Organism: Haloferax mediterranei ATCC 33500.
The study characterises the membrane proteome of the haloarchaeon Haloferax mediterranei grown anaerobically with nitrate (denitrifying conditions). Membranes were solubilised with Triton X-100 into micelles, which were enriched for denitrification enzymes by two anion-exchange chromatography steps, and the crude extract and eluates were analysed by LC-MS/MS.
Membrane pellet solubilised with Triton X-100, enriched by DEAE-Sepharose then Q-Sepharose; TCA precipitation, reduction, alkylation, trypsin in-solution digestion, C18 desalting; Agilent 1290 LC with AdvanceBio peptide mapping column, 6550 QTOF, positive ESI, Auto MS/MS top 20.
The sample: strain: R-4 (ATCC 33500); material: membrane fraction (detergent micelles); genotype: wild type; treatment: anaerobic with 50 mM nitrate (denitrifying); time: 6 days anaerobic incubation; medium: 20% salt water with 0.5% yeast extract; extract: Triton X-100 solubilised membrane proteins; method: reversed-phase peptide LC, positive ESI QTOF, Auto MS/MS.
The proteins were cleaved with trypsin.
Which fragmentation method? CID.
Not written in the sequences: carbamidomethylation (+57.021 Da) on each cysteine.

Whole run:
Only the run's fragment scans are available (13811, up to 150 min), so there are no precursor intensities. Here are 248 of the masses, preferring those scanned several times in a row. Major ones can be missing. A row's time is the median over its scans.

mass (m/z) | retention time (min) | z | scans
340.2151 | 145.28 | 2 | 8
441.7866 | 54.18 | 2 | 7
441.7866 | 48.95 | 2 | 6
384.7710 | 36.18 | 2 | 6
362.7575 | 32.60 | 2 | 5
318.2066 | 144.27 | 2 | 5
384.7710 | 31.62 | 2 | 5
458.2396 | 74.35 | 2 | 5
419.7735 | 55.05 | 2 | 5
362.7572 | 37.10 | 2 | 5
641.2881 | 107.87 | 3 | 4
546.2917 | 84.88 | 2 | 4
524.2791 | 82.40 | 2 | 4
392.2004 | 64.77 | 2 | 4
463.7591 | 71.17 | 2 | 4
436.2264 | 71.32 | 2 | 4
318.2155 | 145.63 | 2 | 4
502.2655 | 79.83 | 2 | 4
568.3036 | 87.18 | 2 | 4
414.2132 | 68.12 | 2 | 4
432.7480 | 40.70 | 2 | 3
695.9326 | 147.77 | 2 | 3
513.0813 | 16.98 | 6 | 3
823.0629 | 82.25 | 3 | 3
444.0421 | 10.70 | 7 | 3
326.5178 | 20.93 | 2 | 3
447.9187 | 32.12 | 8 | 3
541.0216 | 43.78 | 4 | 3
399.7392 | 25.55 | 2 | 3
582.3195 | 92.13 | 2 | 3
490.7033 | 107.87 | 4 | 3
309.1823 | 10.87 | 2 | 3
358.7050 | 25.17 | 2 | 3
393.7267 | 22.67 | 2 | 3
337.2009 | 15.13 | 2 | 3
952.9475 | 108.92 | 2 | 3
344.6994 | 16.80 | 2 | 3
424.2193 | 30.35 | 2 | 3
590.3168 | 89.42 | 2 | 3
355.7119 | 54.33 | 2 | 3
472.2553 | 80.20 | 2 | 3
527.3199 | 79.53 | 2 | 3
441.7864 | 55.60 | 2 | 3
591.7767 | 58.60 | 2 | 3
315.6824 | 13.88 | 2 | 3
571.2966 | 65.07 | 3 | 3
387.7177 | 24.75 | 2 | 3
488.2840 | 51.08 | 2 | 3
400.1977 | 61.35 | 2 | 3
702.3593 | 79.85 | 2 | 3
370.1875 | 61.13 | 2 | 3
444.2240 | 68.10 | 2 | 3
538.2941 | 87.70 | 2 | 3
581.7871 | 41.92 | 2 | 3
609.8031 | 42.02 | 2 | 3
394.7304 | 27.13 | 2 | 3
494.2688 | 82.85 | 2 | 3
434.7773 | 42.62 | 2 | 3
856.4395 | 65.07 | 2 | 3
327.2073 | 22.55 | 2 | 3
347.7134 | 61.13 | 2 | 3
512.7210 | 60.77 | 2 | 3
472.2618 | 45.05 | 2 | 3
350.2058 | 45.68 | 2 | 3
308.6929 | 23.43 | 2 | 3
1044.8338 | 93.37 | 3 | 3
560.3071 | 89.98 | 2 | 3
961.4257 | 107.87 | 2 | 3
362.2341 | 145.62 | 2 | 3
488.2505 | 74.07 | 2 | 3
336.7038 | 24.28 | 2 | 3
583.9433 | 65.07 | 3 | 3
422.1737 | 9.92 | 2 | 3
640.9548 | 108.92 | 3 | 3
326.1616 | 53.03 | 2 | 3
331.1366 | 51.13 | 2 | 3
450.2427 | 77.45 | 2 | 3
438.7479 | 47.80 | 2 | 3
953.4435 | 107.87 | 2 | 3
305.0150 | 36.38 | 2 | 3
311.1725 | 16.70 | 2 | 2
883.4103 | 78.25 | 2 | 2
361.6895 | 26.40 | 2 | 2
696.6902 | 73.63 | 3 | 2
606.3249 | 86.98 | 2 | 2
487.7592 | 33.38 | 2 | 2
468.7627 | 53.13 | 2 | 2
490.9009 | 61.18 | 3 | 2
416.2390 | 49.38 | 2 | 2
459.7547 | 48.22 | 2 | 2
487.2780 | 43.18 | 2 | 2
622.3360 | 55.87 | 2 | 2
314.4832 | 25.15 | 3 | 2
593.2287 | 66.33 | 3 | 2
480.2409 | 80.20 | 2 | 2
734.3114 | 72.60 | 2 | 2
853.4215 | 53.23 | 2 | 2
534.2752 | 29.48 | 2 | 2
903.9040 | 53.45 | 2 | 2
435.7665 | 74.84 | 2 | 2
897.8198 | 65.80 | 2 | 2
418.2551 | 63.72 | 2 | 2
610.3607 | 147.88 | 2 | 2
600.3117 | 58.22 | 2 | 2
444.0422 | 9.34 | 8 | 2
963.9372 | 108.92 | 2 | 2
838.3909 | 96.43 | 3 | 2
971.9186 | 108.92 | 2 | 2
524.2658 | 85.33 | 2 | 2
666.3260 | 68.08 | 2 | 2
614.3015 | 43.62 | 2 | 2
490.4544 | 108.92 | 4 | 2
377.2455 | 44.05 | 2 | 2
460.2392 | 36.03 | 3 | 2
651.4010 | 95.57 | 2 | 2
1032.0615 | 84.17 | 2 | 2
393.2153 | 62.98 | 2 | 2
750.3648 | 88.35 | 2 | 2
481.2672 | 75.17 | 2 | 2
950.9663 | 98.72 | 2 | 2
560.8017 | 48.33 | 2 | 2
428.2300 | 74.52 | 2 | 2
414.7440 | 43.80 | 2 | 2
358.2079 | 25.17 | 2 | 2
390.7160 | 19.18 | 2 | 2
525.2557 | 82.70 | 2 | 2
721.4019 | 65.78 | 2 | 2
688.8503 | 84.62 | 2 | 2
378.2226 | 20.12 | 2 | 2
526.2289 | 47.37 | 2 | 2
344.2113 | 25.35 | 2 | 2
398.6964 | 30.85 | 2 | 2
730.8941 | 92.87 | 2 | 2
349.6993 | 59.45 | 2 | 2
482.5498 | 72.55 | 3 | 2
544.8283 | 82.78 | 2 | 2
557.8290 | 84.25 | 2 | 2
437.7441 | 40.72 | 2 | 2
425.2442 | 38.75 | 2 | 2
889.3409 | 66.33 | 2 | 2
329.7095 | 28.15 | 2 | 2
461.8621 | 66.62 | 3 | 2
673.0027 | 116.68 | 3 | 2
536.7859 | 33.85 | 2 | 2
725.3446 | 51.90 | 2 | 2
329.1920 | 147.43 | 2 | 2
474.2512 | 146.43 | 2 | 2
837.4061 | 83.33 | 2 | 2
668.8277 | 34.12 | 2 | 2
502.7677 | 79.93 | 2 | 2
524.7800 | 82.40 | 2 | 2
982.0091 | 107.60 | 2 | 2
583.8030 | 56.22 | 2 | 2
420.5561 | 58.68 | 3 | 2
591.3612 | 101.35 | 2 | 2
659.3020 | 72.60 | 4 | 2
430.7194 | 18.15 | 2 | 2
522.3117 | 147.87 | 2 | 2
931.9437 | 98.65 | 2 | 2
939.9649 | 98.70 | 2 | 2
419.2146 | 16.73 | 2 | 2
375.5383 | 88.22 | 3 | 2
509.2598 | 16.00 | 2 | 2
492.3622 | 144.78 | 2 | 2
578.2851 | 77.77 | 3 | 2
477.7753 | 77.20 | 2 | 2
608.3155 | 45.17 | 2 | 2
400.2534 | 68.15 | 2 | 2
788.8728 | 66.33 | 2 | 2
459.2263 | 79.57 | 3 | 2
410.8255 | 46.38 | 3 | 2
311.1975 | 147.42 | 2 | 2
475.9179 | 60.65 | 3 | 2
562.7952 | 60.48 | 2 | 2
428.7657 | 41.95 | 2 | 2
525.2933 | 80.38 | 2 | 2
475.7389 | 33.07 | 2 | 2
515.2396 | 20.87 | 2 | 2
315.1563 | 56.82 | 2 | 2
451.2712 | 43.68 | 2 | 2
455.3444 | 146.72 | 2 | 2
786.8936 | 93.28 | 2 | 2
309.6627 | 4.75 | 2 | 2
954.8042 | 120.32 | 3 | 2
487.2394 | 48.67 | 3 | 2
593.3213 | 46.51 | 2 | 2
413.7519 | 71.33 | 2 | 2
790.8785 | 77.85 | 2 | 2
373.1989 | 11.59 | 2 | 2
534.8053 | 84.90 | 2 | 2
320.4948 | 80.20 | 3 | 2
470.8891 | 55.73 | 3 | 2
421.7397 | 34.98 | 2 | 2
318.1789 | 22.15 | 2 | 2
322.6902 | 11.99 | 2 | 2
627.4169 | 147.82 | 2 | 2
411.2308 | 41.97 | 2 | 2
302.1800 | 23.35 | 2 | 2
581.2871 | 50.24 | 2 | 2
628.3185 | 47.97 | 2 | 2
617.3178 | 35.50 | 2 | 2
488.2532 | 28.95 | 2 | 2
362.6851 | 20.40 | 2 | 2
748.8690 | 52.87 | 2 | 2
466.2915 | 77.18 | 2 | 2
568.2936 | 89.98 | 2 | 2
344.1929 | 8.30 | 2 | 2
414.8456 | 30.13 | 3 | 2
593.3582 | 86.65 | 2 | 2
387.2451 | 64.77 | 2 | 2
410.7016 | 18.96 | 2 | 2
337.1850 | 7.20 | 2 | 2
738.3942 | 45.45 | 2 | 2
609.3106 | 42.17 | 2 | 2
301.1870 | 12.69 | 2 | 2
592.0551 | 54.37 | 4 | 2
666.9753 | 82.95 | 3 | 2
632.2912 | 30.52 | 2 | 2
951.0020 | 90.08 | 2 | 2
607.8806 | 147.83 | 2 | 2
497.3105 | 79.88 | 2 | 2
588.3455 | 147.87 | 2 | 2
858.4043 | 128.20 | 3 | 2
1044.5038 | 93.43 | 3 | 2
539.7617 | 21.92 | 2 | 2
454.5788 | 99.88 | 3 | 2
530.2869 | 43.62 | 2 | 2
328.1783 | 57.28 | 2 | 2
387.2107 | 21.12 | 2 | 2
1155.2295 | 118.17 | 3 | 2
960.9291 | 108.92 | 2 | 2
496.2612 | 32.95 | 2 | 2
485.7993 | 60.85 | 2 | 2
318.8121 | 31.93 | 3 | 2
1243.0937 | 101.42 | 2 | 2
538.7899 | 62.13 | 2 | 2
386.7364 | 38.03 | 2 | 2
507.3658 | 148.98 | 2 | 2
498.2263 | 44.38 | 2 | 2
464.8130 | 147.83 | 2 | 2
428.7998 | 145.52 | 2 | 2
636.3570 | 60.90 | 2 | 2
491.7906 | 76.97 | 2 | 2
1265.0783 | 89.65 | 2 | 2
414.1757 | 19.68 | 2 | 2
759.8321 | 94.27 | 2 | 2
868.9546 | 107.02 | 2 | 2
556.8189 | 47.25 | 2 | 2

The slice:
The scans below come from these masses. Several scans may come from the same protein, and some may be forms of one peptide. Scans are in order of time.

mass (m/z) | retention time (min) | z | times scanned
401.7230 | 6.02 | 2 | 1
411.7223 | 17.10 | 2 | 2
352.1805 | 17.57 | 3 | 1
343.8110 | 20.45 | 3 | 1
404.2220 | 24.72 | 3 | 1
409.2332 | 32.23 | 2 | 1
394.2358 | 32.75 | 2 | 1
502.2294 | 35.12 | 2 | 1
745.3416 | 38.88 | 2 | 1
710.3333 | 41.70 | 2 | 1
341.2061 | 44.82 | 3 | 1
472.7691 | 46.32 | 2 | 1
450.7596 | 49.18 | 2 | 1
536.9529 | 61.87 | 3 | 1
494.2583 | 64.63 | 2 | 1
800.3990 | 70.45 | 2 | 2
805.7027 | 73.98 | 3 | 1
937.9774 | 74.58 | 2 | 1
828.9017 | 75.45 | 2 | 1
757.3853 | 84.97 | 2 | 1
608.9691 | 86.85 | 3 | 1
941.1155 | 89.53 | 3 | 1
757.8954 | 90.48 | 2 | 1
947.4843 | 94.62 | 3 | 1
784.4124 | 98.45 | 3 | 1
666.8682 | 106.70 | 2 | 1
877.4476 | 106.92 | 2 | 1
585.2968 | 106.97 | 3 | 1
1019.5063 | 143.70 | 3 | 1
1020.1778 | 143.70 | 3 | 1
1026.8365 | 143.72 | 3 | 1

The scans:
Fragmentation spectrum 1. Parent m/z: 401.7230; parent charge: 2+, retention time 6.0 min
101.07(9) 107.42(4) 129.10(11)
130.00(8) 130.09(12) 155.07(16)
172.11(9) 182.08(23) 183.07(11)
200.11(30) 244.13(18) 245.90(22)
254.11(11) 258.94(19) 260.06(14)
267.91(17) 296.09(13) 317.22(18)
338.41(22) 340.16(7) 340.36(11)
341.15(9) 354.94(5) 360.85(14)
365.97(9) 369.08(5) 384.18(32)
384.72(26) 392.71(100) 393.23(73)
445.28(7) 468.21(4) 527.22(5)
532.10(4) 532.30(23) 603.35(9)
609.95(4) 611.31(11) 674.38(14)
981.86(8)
Best candidate: QAASQGLK
Match confidence: 99%
Protein: Amino acid-binding protein (BM92_16195, A0A059TWW0)
Peak labels:
ion	m/z
y1-17	130.09
a2	172.11
b2	200.11
b3-17	254.11
y3	317.22
b4-18	340.16
b4-17	341.15
p-18^2	392.71
y4	445.28
b5-18	468.21
y5	532.30
y6	603.35
y7	674.38

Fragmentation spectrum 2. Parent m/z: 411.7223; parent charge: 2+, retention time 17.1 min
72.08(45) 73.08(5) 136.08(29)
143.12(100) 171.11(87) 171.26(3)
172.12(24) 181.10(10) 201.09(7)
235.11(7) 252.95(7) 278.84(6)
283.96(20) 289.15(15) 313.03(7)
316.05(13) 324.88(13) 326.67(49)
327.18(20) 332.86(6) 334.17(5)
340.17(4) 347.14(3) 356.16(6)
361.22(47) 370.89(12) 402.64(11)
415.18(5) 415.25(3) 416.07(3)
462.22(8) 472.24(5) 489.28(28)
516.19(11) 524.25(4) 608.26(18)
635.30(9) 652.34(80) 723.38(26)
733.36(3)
Best candidate: VAYQSVR
Match confidence: 75%
Protein: Amino acid-binding protein (BM92_16195, A0A059TWW0), if the peptide is right
Peak labels:
ion	m/z
imm. V	72.08
imm. Y	136.08
a2	143.12
b2	171.11
internal AY	235.11
y5^2	326.67
b3	334.17
y3	361.22
y4	489.28
y5	652.34
y6	723.38

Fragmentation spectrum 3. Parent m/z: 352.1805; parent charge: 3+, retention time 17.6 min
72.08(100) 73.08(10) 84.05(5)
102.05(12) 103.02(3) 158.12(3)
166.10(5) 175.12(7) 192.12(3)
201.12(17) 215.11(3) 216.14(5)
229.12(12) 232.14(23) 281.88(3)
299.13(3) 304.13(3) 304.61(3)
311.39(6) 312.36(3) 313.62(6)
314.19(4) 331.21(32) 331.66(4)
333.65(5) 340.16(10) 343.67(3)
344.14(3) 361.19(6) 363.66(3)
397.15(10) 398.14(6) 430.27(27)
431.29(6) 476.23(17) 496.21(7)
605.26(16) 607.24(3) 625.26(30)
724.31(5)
Best candidate: SGHDVEVVGR
Match confidence: 99%
Protein: Amino acid-binding protein (BM92_16195, A0A059TWW0)
Peak labels:
ion	m/z
imm. V	72.08
imm. V+i	73.08
imm. E	102.05
y3^2	166.10
y1	175.12
internal VE-28	201.12
y2-17	215.11
internal VE	229.12
y2	232.14
b6-18^2	304.13
y3-17	314.19
y3	331.21
internal DVE	344.14
b4	397.15
y4	430.27
b5	496.21
b6-18	607.24
b6	625.26
b7	724.31

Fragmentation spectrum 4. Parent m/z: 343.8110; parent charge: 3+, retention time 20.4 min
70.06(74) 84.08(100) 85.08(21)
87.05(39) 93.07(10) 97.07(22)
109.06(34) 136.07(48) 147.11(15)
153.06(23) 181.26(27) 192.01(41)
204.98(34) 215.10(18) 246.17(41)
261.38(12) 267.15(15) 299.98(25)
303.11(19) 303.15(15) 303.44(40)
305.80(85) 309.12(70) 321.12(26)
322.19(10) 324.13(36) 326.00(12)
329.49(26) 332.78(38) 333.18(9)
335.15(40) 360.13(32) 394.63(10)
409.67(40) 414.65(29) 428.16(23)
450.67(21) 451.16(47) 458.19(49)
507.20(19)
Best candidate: unidentified

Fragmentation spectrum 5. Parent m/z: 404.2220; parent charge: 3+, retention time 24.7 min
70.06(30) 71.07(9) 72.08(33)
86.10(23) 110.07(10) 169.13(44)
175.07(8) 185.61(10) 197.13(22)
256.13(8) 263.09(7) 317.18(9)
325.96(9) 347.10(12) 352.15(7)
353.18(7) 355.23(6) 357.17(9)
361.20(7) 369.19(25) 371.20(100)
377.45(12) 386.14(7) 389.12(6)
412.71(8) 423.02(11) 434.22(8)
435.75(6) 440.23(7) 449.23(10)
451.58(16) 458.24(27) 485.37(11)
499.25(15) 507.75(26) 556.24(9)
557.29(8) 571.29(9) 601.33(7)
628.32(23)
Best candidate: VPVSSLSTAHGR
Match confidence: 90%
Protein: A24 family peptidase (pppA, I3R8U1)
Peak labels:
ion	m/z
imm. P	70.06
imm. V	72.08
imm. L/I	86.10
imm. H	110.07
a2	169.13
b2	197.13
y3	369.19
y7^2	371.20
y4	440.23
y9-18^2	449.23
y9^2	458.24
y10-17^2	499.25
y6	628.32

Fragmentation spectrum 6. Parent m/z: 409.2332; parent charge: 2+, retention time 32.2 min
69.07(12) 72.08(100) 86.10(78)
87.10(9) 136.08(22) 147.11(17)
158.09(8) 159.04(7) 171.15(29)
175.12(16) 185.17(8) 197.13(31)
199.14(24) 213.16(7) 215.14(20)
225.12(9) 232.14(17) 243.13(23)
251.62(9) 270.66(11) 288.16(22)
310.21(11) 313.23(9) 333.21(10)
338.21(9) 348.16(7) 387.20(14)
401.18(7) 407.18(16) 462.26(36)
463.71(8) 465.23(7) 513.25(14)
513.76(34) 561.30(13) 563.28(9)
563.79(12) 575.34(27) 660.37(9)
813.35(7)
Best candidate: EILESVK
Match confidence: 90%
Protein: acetate--CoA ligase (ADP-forming) (HFX_0998, I3R3A6)
Peak labels:
ion	m/z
imm. V	72.08
imm. L/I	86.10
imm. L/I+i	87.10
y1	147.11
a2	215.14
b2-18	225.12
b2	243.13
y3	333.21
b3-18	338.21
y4	462.26
y5	575.34

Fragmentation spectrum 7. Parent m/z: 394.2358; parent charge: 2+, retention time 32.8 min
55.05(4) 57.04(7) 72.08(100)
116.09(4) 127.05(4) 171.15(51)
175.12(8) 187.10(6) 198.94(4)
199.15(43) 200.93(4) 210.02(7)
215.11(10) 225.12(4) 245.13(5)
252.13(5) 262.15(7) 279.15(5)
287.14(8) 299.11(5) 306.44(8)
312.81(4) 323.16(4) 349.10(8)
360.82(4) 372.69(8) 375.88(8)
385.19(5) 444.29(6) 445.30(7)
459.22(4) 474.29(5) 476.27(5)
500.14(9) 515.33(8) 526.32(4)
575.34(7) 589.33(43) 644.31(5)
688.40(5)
Best candidate: VVDLVSR
Match confidence: 85%
Protein: DNA-binding protein (HFX_0632, I3R296)
Peak labels:
ion	m/z
imm. V	72.08
a2	171.15
y1	175.12
b2	199.15
y2	262.15
b5	526.32
y5	589.33
y6	688.40

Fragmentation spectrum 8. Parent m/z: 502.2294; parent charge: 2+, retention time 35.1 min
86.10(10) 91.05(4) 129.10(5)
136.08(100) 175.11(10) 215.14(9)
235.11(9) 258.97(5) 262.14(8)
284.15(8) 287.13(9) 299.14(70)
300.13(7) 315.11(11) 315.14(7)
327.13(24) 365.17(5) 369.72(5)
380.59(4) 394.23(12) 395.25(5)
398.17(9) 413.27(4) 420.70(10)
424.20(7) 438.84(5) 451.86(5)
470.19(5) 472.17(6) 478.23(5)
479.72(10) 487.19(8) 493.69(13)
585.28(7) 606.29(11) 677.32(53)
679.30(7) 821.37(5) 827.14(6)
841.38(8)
Best candidate: YYAGWTDK
Match confidence: 95%
Protein: Aldehyde dehydrogenase (aldY5, I3RB84)
Peak labels:
ion	m/z
y1-18	129.10
imm. Y	136.08
y2	262.14
a2	299.14
b3	398.17
y7^2	420.70
y5	606.29
y6	677.32

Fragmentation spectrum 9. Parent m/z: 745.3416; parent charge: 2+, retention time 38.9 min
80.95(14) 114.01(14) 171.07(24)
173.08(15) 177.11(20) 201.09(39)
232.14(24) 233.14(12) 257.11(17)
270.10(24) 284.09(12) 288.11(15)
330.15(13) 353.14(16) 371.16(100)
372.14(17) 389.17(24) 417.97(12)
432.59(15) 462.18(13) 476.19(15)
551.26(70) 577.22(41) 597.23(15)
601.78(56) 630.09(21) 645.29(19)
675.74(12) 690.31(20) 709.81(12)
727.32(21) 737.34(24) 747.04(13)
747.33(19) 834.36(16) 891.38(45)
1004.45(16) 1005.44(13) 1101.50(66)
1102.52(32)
Best candidate: AESTPLGSGIDDDGR
Match confidence: 99%
Protein: Aldehyde dehydrogenase (aldY5, I3RB84)
Peak labels:
ion	m/z
b2	201.09
y2	232.14
b3-18	270.10
y3-17	330.15
b4-18	371.16
b4	389.17
y11^2	551.26
y5	577.22
y12^2	601.78
y6	690.31
y14^2	709.81
y7	747.33
y8	834.36
y9	891.38
y10	1004.45
y11	1101.50

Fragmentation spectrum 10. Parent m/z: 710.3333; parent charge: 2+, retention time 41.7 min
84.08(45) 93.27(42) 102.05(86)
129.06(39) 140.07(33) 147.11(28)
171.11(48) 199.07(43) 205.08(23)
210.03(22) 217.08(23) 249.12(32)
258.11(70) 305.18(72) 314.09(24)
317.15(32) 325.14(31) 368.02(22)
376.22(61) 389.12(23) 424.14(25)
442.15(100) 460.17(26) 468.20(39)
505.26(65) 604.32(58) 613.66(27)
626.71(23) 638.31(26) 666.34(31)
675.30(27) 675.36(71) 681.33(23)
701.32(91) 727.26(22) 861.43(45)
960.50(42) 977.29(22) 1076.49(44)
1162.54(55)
Best candidate: AGESDVDAAVEAASK
Match confidence: 99%
Protein: Aldehyde dehydrogenase (aldY5, I3RB84)
Peak labels:
ion	m/z
imm. K-17	84.08
imm. E	102.05
b2	129.06
y1	147.11
internal AV	171.11
b3	258.11
y3	305.18
y4	376.22
b5-18	442.15
b5	460.17
y5	505.26
y6	604.32
y7	675.36
p-18^2	701.32
y9	861.43
y10	960.50
y12	1162.54

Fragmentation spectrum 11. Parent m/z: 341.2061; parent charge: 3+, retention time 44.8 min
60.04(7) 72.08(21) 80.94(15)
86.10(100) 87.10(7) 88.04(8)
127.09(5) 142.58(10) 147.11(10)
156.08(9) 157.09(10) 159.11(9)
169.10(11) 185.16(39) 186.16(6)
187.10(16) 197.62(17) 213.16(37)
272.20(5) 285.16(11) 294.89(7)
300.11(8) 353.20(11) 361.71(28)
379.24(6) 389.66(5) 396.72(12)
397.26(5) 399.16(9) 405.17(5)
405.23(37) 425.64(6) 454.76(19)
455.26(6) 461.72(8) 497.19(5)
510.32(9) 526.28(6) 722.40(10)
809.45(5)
Best candidate: IVSPDILHK
Match confidence: 95%
Protein: acetate--CoA ligase (ADP-forming) (HFX_0998, I3R3A6)
Peak labels:
ion	m/z
imm. V	72.08
imm. L/I	86.10
imm. L/I+i	87.10
imm. D	88.04
y1	147.11
a2	185.16
b2	213.16
y6-17^2	353.20
y6^2	361.71
b4-18	379.24
y7-17^2	396.72
y3	397.26
y7^2	405.23
y8^2	454.76
y7	809.45

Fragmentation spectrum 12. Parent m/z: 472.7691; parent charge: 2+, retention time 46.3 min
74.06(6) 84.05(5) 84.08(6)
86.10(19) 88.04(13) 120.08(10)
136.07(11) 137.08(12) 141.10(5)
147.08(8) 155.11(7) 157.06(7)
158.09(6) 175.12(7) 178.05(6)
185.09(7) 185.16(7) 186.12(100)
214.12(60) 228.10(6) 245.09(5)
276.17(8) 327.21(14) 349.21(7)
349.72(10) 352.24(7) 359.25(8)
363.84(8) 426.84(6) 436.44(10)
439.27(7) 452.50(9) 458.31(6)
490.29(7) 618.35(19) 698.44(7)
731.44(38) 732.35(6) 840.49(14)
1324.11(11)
Best candidate: unidentified

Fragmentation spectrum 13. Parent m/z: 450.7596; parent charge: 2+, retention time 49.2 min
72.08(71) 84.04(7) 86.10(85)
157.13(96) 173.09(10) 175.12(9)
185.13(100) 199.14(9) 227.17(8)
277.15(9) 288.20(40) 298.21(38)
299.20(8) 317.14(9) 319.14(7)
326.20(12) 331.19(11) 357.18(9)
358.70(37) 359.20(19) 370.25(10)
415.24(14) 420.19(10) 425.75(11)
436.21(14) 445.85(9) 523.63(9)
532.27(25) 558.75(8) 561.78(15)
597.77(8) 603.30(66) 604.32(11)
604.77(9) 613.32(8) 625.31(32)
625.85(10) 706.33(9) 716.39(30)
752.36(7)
Best candidate: ALLAEDLR
Match confidence: 99%
Protein: DNA-binding protein (HFX_0632, I3R296)
Peak labels:
ion	m/z
imm. L/I	86.10
a2	157.13
y1	175.12
b2	185.13
y2	288.20
b3	298.21
y6^2	358.70
y7^2	415.24
y4	532.27
y5	603.30
b6	613.32
y6	716.39

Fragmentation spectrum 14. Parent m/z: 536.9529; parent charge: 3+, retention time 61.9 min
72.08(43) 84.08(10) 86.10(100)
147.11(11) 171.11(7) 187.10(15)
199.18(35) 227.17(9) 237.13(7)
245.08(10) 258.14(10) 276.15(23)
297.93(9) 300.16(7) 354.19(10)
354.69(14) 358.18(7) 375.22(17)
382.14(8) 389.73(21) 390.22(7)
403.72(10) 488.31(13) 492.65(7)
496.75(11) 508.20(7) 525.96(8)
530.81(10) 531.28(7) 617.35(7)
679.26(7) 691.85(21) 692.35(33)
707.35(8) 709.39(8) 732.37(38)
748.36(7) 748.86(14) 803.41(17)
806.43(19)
Best candidate: LLVHEDVADELVEK
Match confidence: 99%
Protein: Aldehyde dehydrogenase (aldY5, I3RB84)
Peak labels:
ion	m/z
imm. V	72.08
imm. K-17	84.08
imm. L/I	86.10
y1	147.11
internal VA	171.11
a2	199.18
b2	227.17
internal VH	237.13
internal ED	245.08
y2-18	258.14
y2	276.15
b6^2	354.19
y6-17^2	358.18
y3	375.22
b7^2	403.72
y4	488.31
b9^2	496.75
p-17^3	531.28
y5	617.35
y12^2	691.85
y12^2+i	692.35
y6	732.37
y7	803.41
b7	806.43

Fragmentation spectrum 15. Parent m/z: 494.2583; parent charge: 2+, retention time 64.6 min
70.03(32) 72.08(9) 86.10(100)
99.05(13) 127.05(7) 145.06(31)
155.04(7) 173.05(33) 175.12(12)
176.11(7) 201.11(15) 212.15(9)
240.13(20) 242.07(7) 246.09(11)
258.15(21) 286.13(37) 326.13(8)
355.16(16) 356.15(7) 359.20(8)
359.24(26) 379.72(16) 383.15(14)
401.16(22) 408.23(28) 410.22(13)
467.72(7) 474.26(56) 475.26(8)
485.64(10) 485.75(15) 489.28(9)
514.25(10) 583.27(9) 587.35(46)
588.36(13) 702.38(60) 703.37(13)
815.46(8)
Best candidate: N[+0.9840]GLDLDALR
Match confidence: 98%
Protein: A24 family peptidase (pppA, I3R8U1)
Peak labels:
ion	m/z
imm. L/I	86.10
b2-18	155.04
b2	173.05
y1	175.12
a3	258.15
b3	286.13
y3	359.24
b4-18	383.15
b4	401.16
y7^2	408.23
y4	474.26
b5	514.25
y5	587.35
y6	702.38
y7	815.46

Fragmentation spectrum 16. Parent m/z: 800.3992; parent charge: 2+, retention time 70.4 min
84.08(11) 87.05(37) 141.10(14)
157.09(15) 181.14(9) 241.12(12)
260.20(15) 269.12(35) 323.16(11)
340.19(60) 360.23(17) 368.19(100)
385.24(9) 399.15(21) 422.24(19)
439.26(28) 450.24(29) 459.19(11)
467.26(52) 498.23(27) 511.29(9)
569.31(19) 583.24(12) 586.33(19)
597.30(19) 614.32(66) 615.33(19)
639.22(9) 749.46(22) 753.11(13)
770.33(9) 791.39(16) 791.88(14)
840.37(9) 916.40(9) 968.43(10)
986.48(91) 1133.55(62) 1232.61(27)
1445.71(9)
Best candidate: GPNVVFPDADLDAAAK
Match confidence: 90%
Protein: Aldehyde dehydrogenase (aldY5, I3RB84)
Peak labels:
ion	m/z
imm. K-17	84.08
imm. N	87.05
b3	269.12
a4	340.19
y4	360.23
b4	368.19
internal PDAD	399.15
a5	439.26
b5-17	450.24
b5	467.26
b6-17	597.30
b6	614.32
p-18^2	791.39
p-17^2	791.88
y10	986.48
y11	1133.55
y12	1232.61
y14	1445.71

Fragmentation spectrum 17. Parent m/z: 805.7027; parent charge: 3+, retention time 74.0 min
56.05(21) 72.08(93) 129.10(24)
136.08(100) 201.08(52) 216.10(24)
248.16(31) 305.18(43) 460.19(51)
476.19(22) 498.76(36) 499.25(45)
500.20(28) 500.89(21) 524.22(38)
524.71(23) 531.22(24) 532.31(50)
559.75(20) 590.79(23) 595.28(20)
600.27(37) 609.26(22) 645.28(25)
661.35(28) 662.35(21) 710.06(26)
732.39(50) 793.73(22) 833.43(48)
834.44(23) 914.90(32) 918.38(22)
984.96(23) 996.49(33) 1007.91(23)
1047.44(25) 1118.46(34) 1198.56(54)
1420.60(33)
Best candidate: AETNTAQMAEAVSDYTAENLGTK
Match confidence: 99%
Protein: Amino acid-binding protein (BM92_16195, A0A059TWW0)
Peak labels:
ion	m/z
imm. V	72.08
y1-18	129.10
imm. Y	136.08
b2	201.08
internal TN	216.10
y2	248.16
y3	305.18
y9^2	498.76
b5-17	500.20
y5	532.31
y11-18^2	590.79
y6	661.35
y7	732.39
y8	833.43
b9	918.38
y9	996.49
b10	1047.44
b11	1118.46
y11	1198.56

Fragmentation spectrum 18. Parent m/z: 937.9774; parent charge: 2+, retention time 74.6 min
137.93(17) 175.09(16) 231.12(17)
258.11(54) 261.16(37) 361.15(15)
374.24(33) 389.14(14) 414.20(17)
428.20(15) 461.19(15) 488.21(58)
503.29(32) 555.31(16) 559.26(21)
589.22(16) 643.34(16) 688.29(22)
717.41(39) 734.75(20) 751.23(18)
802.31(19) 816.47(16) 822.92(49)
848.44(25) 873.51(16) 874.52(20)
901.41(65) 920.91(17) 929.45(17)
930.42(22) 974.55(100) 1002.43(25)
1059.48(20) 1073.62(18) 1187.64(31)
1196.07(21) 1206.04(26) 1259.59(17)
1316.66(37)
Best candidate: VMADAAENVTGVTLELGGK
Match confidence: 99%
Protein: Aldehyde dehydrogenase (aldY5, I3RB84)
Peak labels:
ion	m/z
b2	231.12
y3	261.16
y4	374.24
internal AENV	414.20
b5	488.21
y5	503.29
b6	559.26
b7	688.29
y7	717.41
y8	816.47
y17^2	822.92
y9	873.51
b9	901.41
p-17^2	929.45
y10	974.55
b11	1059.48
y11	1073.62
y12	1187.64
b13	1259.59

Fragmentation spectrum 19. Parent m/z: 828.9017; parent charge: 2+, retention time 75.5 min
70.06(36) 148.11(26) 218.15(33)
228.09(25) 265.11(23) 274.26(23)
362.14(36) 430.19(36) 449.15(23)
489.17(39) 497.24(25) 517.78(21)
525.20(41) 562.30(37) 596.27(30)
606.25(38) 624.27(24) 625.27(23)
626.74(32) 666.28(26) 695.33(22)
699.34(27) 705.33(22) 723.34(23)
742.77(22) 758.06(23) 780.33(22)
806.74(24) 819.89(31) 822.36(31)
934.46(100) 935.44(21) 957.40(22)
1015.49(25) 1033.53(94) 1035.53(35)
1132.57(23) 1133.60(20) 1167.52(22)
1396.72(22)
Best candidate: EMTYVVGSEVLGGMGK
Match confidence: 90%
Protein: NosL (nosL, I3RB11)
Peak labels:
ion	m/z
b3	362.14
b4	525.20
y6	562.30
a5	596.27
b5-18	606.25
b5	624.27
b6-18	705.33
b6	723.34
p-18^2	819.89
y10	934.46
y11	1033.53
y14	1396.72

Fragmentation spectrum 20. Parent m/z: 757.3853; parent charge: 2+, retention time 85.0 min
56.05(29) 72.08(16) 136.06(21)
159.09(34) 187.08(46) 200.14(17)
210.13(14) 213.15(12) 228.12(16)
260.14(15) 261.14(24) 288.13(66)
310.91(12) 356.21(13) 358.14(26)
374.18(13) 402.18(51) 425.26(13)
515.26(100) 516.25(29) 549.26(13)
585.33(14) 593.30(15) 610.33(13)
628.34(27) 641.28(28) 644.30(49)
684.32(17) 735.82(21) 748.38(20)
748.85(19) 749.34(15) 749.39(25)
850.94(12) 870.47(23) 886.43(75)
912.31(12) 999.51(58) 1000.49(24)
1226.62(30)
Best candidate: TWNLLELEPNER
Match confidence: 99%
Protein: ABC transporter ATP-binding protein (abc31A, I3R2T9)
Peak labels:
ion	m/z
imm. W	159.09
a2	260.14
b2	288.13
a3	374.18
b3	402.18
b4	515.26
b5-18	610.33
b5	628.34
y5	644.30
p-18^2	748.38
b7	870.47
y7	886.43
b8	999.51
y10	1226.62

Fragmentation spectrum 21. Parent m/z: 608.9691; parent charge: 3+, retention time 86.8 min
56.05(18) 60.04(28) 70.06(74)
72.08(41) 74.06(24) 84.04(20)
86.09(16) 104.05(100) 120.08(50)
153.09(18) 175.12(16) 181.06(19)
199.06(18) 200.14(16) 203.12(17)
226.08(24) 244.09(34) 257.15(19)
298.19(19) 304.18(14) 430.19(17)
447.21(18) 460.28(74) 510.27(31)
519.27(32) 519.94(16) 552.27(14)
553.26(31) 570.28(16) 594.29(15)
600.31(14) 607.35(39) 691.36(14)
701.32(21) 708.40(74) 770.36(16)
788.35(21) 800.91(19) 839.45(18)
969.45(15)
Best candidate: ENVNLMSPTMTFSVVR
Match confidence: 99%
Protein: Amino acid-binding protein (BM92_16195, A0A059TWW0)
Peak labels:
ion	m/z
imm. S	60.04
imm. P	70.06
imm. V	72.08
imm. T	74.06
imm. E-18	84.04
imm. L/I	86.09
imm. M	104.05
imm. F	120.08
y1	175.12
b2-18	226.08
b2	244.09
y5^2	304.18
y4	460.28
y9-18^2	510.27
y9^2	519.27
b5-18	552.27
b5-17	553.26
b5	570.28
y5	607.35
y6-17	691.36
b6	701.32
y6	708.40
b7-18	770.36
b7	788.35
y7	839.45
b9-17	969.45

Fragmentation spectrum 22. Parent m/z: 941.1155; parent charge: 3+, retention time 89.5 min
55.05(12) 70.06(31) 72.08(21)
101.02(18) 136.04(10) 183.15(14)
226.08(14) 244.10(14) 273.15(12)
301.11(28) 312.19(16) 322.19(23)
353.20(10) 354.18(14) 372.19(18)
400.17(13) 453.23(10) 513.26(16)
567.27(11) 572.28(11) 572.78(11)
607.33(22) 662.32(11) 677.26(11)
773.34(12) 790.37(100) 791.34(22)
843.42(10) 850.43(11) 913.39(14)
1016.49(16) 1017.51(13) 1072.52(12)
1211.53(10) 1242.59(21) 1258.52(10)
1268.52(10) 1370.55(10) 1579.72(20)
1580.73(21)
Best candidate: DQGVIYNPGGAAVPITGSNCNEWVFR
Match confidence: 90%
Protein: Amino acid-binding protein (BM92_16195, A0A059TWW0)
Peak labels:
ion	m/z
imm. P	70.06
imm. V	72.08
b2-18	226.08
b2	244.10
b3	301.11
internal PIT	312.19
y2	322.19
internal PGGAA	354.18
b5	513.26
y4	607.33
b7-17	773.34
b7	790.37
y6	850.43
y19^2	1016.49
b11	1072.52
y9	1211.53
b13	1242.59
y13	1579.72
y13+i	1580.73

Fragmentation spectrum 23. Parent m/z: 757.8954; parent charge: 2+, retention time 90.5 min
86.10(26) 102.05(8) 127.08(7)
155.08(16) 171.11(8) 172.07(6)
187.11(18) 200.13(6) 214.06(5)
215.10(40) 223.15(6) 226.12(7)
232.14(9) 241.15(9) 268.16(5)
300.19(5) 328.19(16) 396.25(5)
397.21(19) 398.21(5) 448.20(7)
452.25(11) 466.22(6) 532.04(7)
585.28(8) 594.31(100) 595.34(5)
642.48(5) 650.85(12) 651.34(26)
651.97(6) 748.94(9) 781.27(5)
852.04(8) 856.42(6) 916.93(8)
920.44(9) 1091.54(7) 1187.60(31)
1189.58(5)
Best candidate: DVLPGLEMDTVLGR
Match confidence: 90%
Protein: Amino acid-binding protein (BM92_16195, A0A059TWW0)
Peak labels:
ion	m/z
imm. L/I	86.10
internal GL	171.11
a2	187.11
b2	215.10
y2	232.14
internal LPG	268.16
a3	300.19
b3	328.19
y11^2	594.31
b6	595.34
y12^2	650.85
y8	920.44
y11	1187.60

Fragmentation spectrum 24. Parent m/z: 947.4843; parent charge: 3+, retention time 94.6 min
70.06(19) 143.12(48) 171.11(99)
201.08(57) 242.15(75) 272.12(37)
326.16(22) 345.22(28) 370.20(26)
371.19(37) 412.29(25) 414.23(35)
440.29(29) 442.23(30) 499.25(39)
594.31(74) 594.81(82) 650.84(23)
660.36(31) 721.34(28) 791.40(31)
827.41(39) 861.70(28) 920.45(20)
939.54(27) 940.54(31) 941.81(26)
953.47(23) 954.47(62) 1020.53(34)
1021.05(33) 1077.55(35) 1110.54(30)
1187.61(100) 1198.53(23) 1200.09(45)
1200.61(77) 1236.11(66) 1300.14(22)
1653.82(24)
Relative to scan 23, the neutral mass is about 1325.65 Da heavier. Recurring here: that scan's y8, y11, y11^2 and y12^2. Moved by the same mass: that scan's b3 to 1653.82 (b17 here).
Best candidate: GIAEAGSTDPAEVKDVLPGLEMDTVLGR
Match confidence: 90%
Protein: Amino acid-binding protein (BM92_16195, A0A059TWW0)
Peak labels:
ion	m/z
imm. P	70.06
a2	143.12
b2	171.11
internal AE	201.08
b3	242.15
internal AEA	272.12
y3	345.22
b4	371.19
a5	414.23
b5	442.23
b6	499.25
y11^2	594.31
y11^2+i	594.81
y12^2	650.84
y6	660.36
b15^2	721.34
y7	791.40
b17^2	827.41
y8	920.45
p-17^3	941.81
y20^2	1077.55
y11	1187.61
b13	1198.53
y23^2	1200.09
y23^2+i	1200.61
y25^2	1300.14
b17	1653.82

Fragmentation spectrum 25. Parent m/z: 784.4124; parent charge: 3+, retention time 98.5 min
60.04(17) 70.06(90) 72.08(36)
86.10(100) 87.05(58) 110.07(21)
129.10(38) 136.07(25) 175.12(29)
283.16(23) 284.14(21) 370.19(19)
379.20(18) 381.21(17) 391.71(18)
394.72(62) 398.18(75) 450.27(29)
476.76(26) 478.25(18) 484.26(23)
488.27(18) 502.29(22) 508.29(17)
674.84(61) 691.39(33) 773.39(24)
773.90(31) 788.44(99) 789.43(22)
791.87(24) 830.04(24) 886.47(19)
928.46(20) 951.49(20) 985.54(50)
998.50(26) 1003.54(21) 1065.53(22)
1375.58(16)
Best candidate: EPLGVTGHIVPWNYPFQLAGR
Match confidence: 90%
Protein: Aldehyde dehydrogenase (aldY5, I3RB84)
Peak labels:
ion	m/z
imm. P	70.06
imm. V	72.08
imm. L/I	86.10
y1	175.12
internal PW	284.14
b4-18	379.20
y7^2	394.72
internal PWN	398.18
b10^2	502.29
y11^2	674.84
y6	691.39
b8-18	773.39
b14-17^2	773.90
y7	788.44
b9-18	886.47
y16^2	928.46
y8	951.49
b10-18	985.54
b10	1003.54
y9	1065.53

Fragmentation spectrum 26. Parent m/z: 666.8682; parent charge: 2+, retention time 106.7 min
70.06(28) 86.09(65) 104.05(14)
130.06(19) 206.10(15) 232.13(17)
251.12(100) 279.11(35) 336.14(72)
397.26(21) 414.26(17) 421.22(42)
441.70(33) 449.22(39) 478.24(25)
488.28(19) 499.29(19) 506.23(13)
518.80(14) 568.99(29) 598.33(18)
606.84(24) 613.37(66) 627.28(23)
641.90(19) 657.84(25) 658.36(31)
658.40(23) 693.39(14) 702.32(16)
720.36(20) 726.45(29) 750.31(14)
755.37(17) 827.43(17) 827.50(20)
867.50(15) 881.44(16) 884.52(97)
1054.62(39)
Best candidate: MFGIGTLPDLLR
Match confidence: 99%
Protein: A24 family peptidase (pppA, I3R8U1)
Peak labels:
ion	m/z
imm. P	70.06
imm. L/I	86.09
imm. M	104.05
a2	251.12
b2	279.11
b3	336.14
b4	449.22
y4-17	499.29
y10-18^2	518.80
y5	613.37
p-17^2	658.36
y6	726.45
y7	827.50
y8-17	867.50
y8	884.52
y10	1054.62

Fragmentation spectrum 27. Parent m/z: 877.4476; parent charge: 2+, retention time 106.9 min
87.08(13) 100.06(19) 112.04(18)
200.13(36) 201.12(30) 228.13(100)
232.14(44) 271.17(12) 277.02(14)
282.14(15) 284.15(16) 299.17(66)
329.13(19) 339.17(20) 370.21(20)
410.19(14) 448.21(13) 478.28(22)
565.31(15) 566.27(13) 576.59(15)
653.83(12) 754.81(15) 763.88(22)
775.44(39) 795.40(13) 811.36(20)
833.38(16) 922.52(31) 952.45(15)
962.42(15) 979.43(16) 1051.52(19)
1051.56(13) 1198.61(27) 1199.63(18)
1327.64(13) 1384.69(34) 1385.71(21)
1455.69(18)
Best candidate: NLAAGEFEFPLSFVGR
Match confidence: 99%
Protein: A24 family peptidase (pppA, I3R8U1)
Peak labels:
ion	m/z
internal LS	201.12
b2	228.13
y2	232.14
b3	299.17
b4	370.21
y4	478.28
y5	565.31
y14^2	763.88
y7	775.44
y8	922.52
b9-17	962.42
y9	1051.56
y10	1198.61
y12	1384.69

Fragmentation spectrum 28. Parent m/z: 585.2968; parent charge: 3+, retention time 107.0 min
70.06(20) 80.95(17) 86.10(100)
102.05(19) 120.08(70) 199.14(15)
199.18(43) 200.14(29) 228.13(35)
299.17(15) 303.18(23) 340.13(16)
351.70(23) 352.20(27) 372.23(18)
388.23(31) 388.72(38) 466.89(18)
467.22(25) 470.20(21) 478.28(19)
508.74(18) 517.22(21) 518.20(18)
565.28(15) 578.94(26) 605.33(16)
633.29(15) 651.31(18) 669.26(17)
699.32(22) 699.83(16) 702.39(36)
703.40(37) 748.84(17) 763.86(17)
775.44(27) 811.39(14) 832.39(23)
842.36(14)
Same neutral mass as scan 27, at another charge and at about the same time. Recurring here: scan 27's b2, b3, y4 and y7.
Best candidate: NLAAGEFEFPLSFVGR
Match confidence: 90%
Protein: A24 family peptidase (pppA, I3R8U1)
Peak labels:
ion	m/z
imm. P	70.06
imm. L/I	86.10
imm. F	120.08
a2	200.14
b2	228.13
b3	299.17
b4-18	352.20
y7^2	388.23
y4	478.28
y7	775.44
b8	832.39

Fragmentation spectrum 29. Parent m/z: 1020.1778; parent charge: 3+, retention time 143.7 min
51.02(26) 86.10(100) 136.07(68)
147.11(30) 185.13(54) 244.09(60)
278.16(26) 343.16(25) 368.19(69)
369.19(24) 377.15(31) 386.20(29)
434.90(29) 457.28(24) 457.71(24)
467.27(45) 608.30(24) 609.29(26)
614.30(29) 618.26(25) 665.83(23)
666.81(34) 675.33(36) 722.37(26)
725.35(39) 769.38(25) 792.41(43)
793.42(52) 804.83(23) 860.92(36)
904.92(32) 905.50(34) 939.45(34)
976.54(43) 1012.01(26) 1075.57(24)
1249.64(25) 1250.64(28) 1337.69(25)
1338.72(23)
Best candidate: AQSVVEQDGASYLMGAISSSVALALNEFAK at M+2
Match confidence: 60%
Protein: Amino acid-binding protein (BM92_16195, A0A059TWW0), if the peptide is right
Peak labels:
ion	m/z
imm. L/I	86.10
imm. Y	136.07
y1	147.11
internal DGA	244.09
b4-18	368.19
b4	386.20
b5-18	467.27
y5	608.30
b6	614.30
b7-17	725.35
y7	792.41
y7+i	793.42
y8	905.50
y9	976.54
y12	1249.64
y12+i	1250.64

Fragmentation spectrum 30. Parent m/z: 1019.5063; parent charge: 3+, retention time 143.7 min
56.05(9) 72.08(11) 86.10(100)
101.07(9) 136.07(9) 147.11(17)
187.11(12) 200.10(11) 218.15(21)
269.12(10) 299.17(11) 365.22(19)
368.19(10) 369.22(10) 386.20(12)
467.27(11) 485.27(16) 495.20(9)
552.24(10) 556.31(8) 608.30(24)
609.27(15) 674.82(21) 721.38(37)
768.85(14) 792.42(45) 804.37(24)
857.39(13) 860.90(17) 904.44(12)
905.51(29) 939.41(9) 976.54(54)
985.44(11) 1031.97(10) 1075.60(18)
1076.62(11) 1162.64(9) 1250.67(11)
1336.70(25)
Best candidate: AQSVVEQDGASYLMGAISSSVALALNEFAK
Match confidence: 99%
Protein: Amino acid-binding protein (BM92_16195, A0A059TWW0)
Peak labels:
ion	m/z
imm. V	72.08
imm. L/I	86.10
imm. Y	136.07
y1	147.11
internal SV	187.11
b2	200.10
y2	218.15
y3	365.22
b4-18	368.19
b4	386.20
b5-18	467.27
b5	485.27
y5	608.30
y6	721.38
y7	792.42
b8	857.39
y8	905.51
y9	976.54
b10	985.44
y10	1075.60
y11	1162.64
y13	1336.70

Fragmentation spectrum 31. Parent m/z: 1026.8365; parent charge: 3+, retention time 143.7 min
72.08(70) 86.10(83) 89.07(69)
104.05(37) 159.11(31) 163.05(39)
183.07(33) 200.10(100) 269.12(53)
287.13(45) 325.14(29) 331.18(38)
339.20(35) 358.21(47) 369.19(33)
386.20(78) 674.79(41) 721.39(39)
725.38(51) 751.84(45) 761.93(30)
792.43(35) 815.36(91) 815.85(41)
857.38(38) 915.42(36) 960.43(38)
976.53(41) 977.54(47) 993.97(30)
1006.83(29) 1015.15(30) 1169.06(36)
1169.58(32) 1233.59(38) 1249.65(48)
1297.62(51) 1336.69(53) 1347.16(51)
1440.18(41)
Best candidate: AQSVVEQDGASYLMGAISSSVALALNEFAK plus a sodium ion in place of a proton (+21.982 Da), site not determined
Match confidence: 40%
Protein: Amino acid-binding protein (BM92_16195, A0A059TWW0), if the peptide is right
Peak labels:
ion	m/z
imm. V	72.08
imm. L/I	86.10
imm. M	104.05
b2-17	183.07
b2	200.10
b3-18	269.12
b3	287.13
b4	386.20
y6	721.39
y7	792.43
y9	976.53
y23^2	1169.06
y12	1249.65
y25^2	1297.62
y13	1336.69
y26^2	1347.16
y28^2	1440.18

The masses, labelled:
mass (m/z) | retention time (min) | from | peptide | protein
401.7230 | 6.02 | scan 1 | QAASQGLK | Amino acid-binding protein (A0A059TWW0)
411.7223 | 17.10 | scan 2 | VAYQSVR (uncertain) | Amino acid-binding protein (A0A059TWW0), if the peptide is right
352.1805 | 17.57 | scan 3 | SGHDVEVVGR | Amino acid-binding protein (A0A059TWW0)
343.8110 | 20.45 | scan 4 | not assigned | -
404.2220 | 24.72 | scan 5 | VPVSSLSTAHGR | pppA
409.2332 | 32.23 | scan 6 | EILESVK | acetate--CoA ligase (ADP-forming) (I3R3A6)
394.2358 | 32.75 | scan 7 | VVDLVSR | DNA-binding protein (I3R296)
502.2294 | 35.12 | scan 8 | YYAGWTDK | aldY5
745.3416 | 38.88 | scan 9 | AESTPLGSGIDDDGR | aldY5
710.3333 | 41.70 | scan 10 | AGESDVDAAVEAASK | aldY5
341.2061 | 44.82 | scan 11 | IVSPDILHK | acetate--CoA ligase (ADP-forming) (I3R3A6)
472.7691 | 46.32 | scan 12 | not assigned | -
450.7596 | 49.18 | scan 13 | ALLAEDLR | DNA-binding protein (I3R296)
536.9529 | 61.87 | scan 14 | LLVHEDVADELVEK | aldY5
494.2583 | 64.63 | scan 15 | N[+0.9840]GLDLDALR | pppA
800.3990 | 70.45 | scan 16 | GPNVVFPDADLDAAAK | aldY5
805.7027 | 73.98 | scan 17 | AETNTAQMAEAVSDYTAENLGTK | Amino acid-binding protein (A0A059TWW0)
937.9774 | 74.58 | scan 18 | VMADAAENVTGVTLELGGK | aldY5
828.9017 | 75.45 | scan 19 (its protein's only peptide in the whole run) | EMTYVVGSEVLGGMGK | nosL (rests on one peptide)
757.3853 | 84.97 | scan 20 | TWNLLELEPNER | abc31A
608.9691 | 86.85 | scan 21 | ENVNLMSPTMTFSVVR | Amino acid-binding protein (A0A059TWW0)
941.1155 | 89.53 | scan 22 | DQGVIYNPGGAAVPITGSNCNEWVFR | Amino acid-binding protein (A0A059TWW0)
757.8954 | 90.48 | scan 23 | DVLPGLEMDTVLGR | Amino acid-binding protein (A0A059TWW0)
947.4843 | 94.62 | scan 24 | GIAEAGSTDPAEVKDVLPGLEMDTVLGR | Amino acid-binding protein (A0A059TWW0)
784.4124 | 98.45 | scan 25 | EPLGVTGHIVPWNYPFQLAGR | aldY5
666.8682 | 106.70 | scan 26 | MFGIGTLPDLLR | pppA
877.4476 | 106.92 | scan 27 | NLAAGEFEFPLSFVGR | pppA
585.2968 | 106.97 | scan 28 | NLAAGEFEFPLSFVGR | pppA
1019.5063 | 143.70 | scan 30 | AQSVVEQDGASYLMGAISSSVALALNEFAK | Amino acid-binding protein (A0A059TWW0)
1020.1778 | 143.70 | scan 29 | AQSVVEQDGASYLMGAISSSVALALNEFAK at M+2 (uncertain) | Amino acid-binding protein (A0A059TWW0), if the peptide is right
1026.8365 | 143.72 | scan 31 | AQSVVEQDGASYLMGAISSSVALALNEFAK + a sodium ion in place of a proton (+21.982 Da) (site open) (only a guess) | Amino acid-binding protein (A0A059TWW0), if the peptide is right

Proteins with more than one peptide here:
- Scans 1, 3, 17, 21, 22, 23, 24 and 30: 8 peptides of Amino acid-binding protein (BM92_16195, A0A059TWW0). These scans cover residues 83-161, 185-194, 234-257 and 314-341 of its 394 residues. Scans 2, 29 and 31 may belong here too.
- Scans 5, 15, 26, 27 and 28: 4 peptides of A24 family peptidase (pppA, I3R8U1). These scans cover residues 1-12, 152-167, 169-180 and 191-199 of its 337 residues.
- Scans 6 and 11: 2 peptides of acetate--CoA ligase (ADP-forming) (HFX_0998, I3R3A6). These scans cover residues 468-474 and 523-531 of its 697 residues.
- Scans 7 and 13: 2 peptides of DNA-binding protein (HFX_0632, I3R296). These scans cover residues 18-25 and 65-71 of its 299 residues.
- Scans 8, 9, 10, 14, 16, 18 and 25: 7 peptides of Aldehyde dehydrogenase (aldY5, I3RB84). These scans cover residues 41-55, 117-124, 143-163, 239-273, 293-306 and 311-325 of its 483 residues.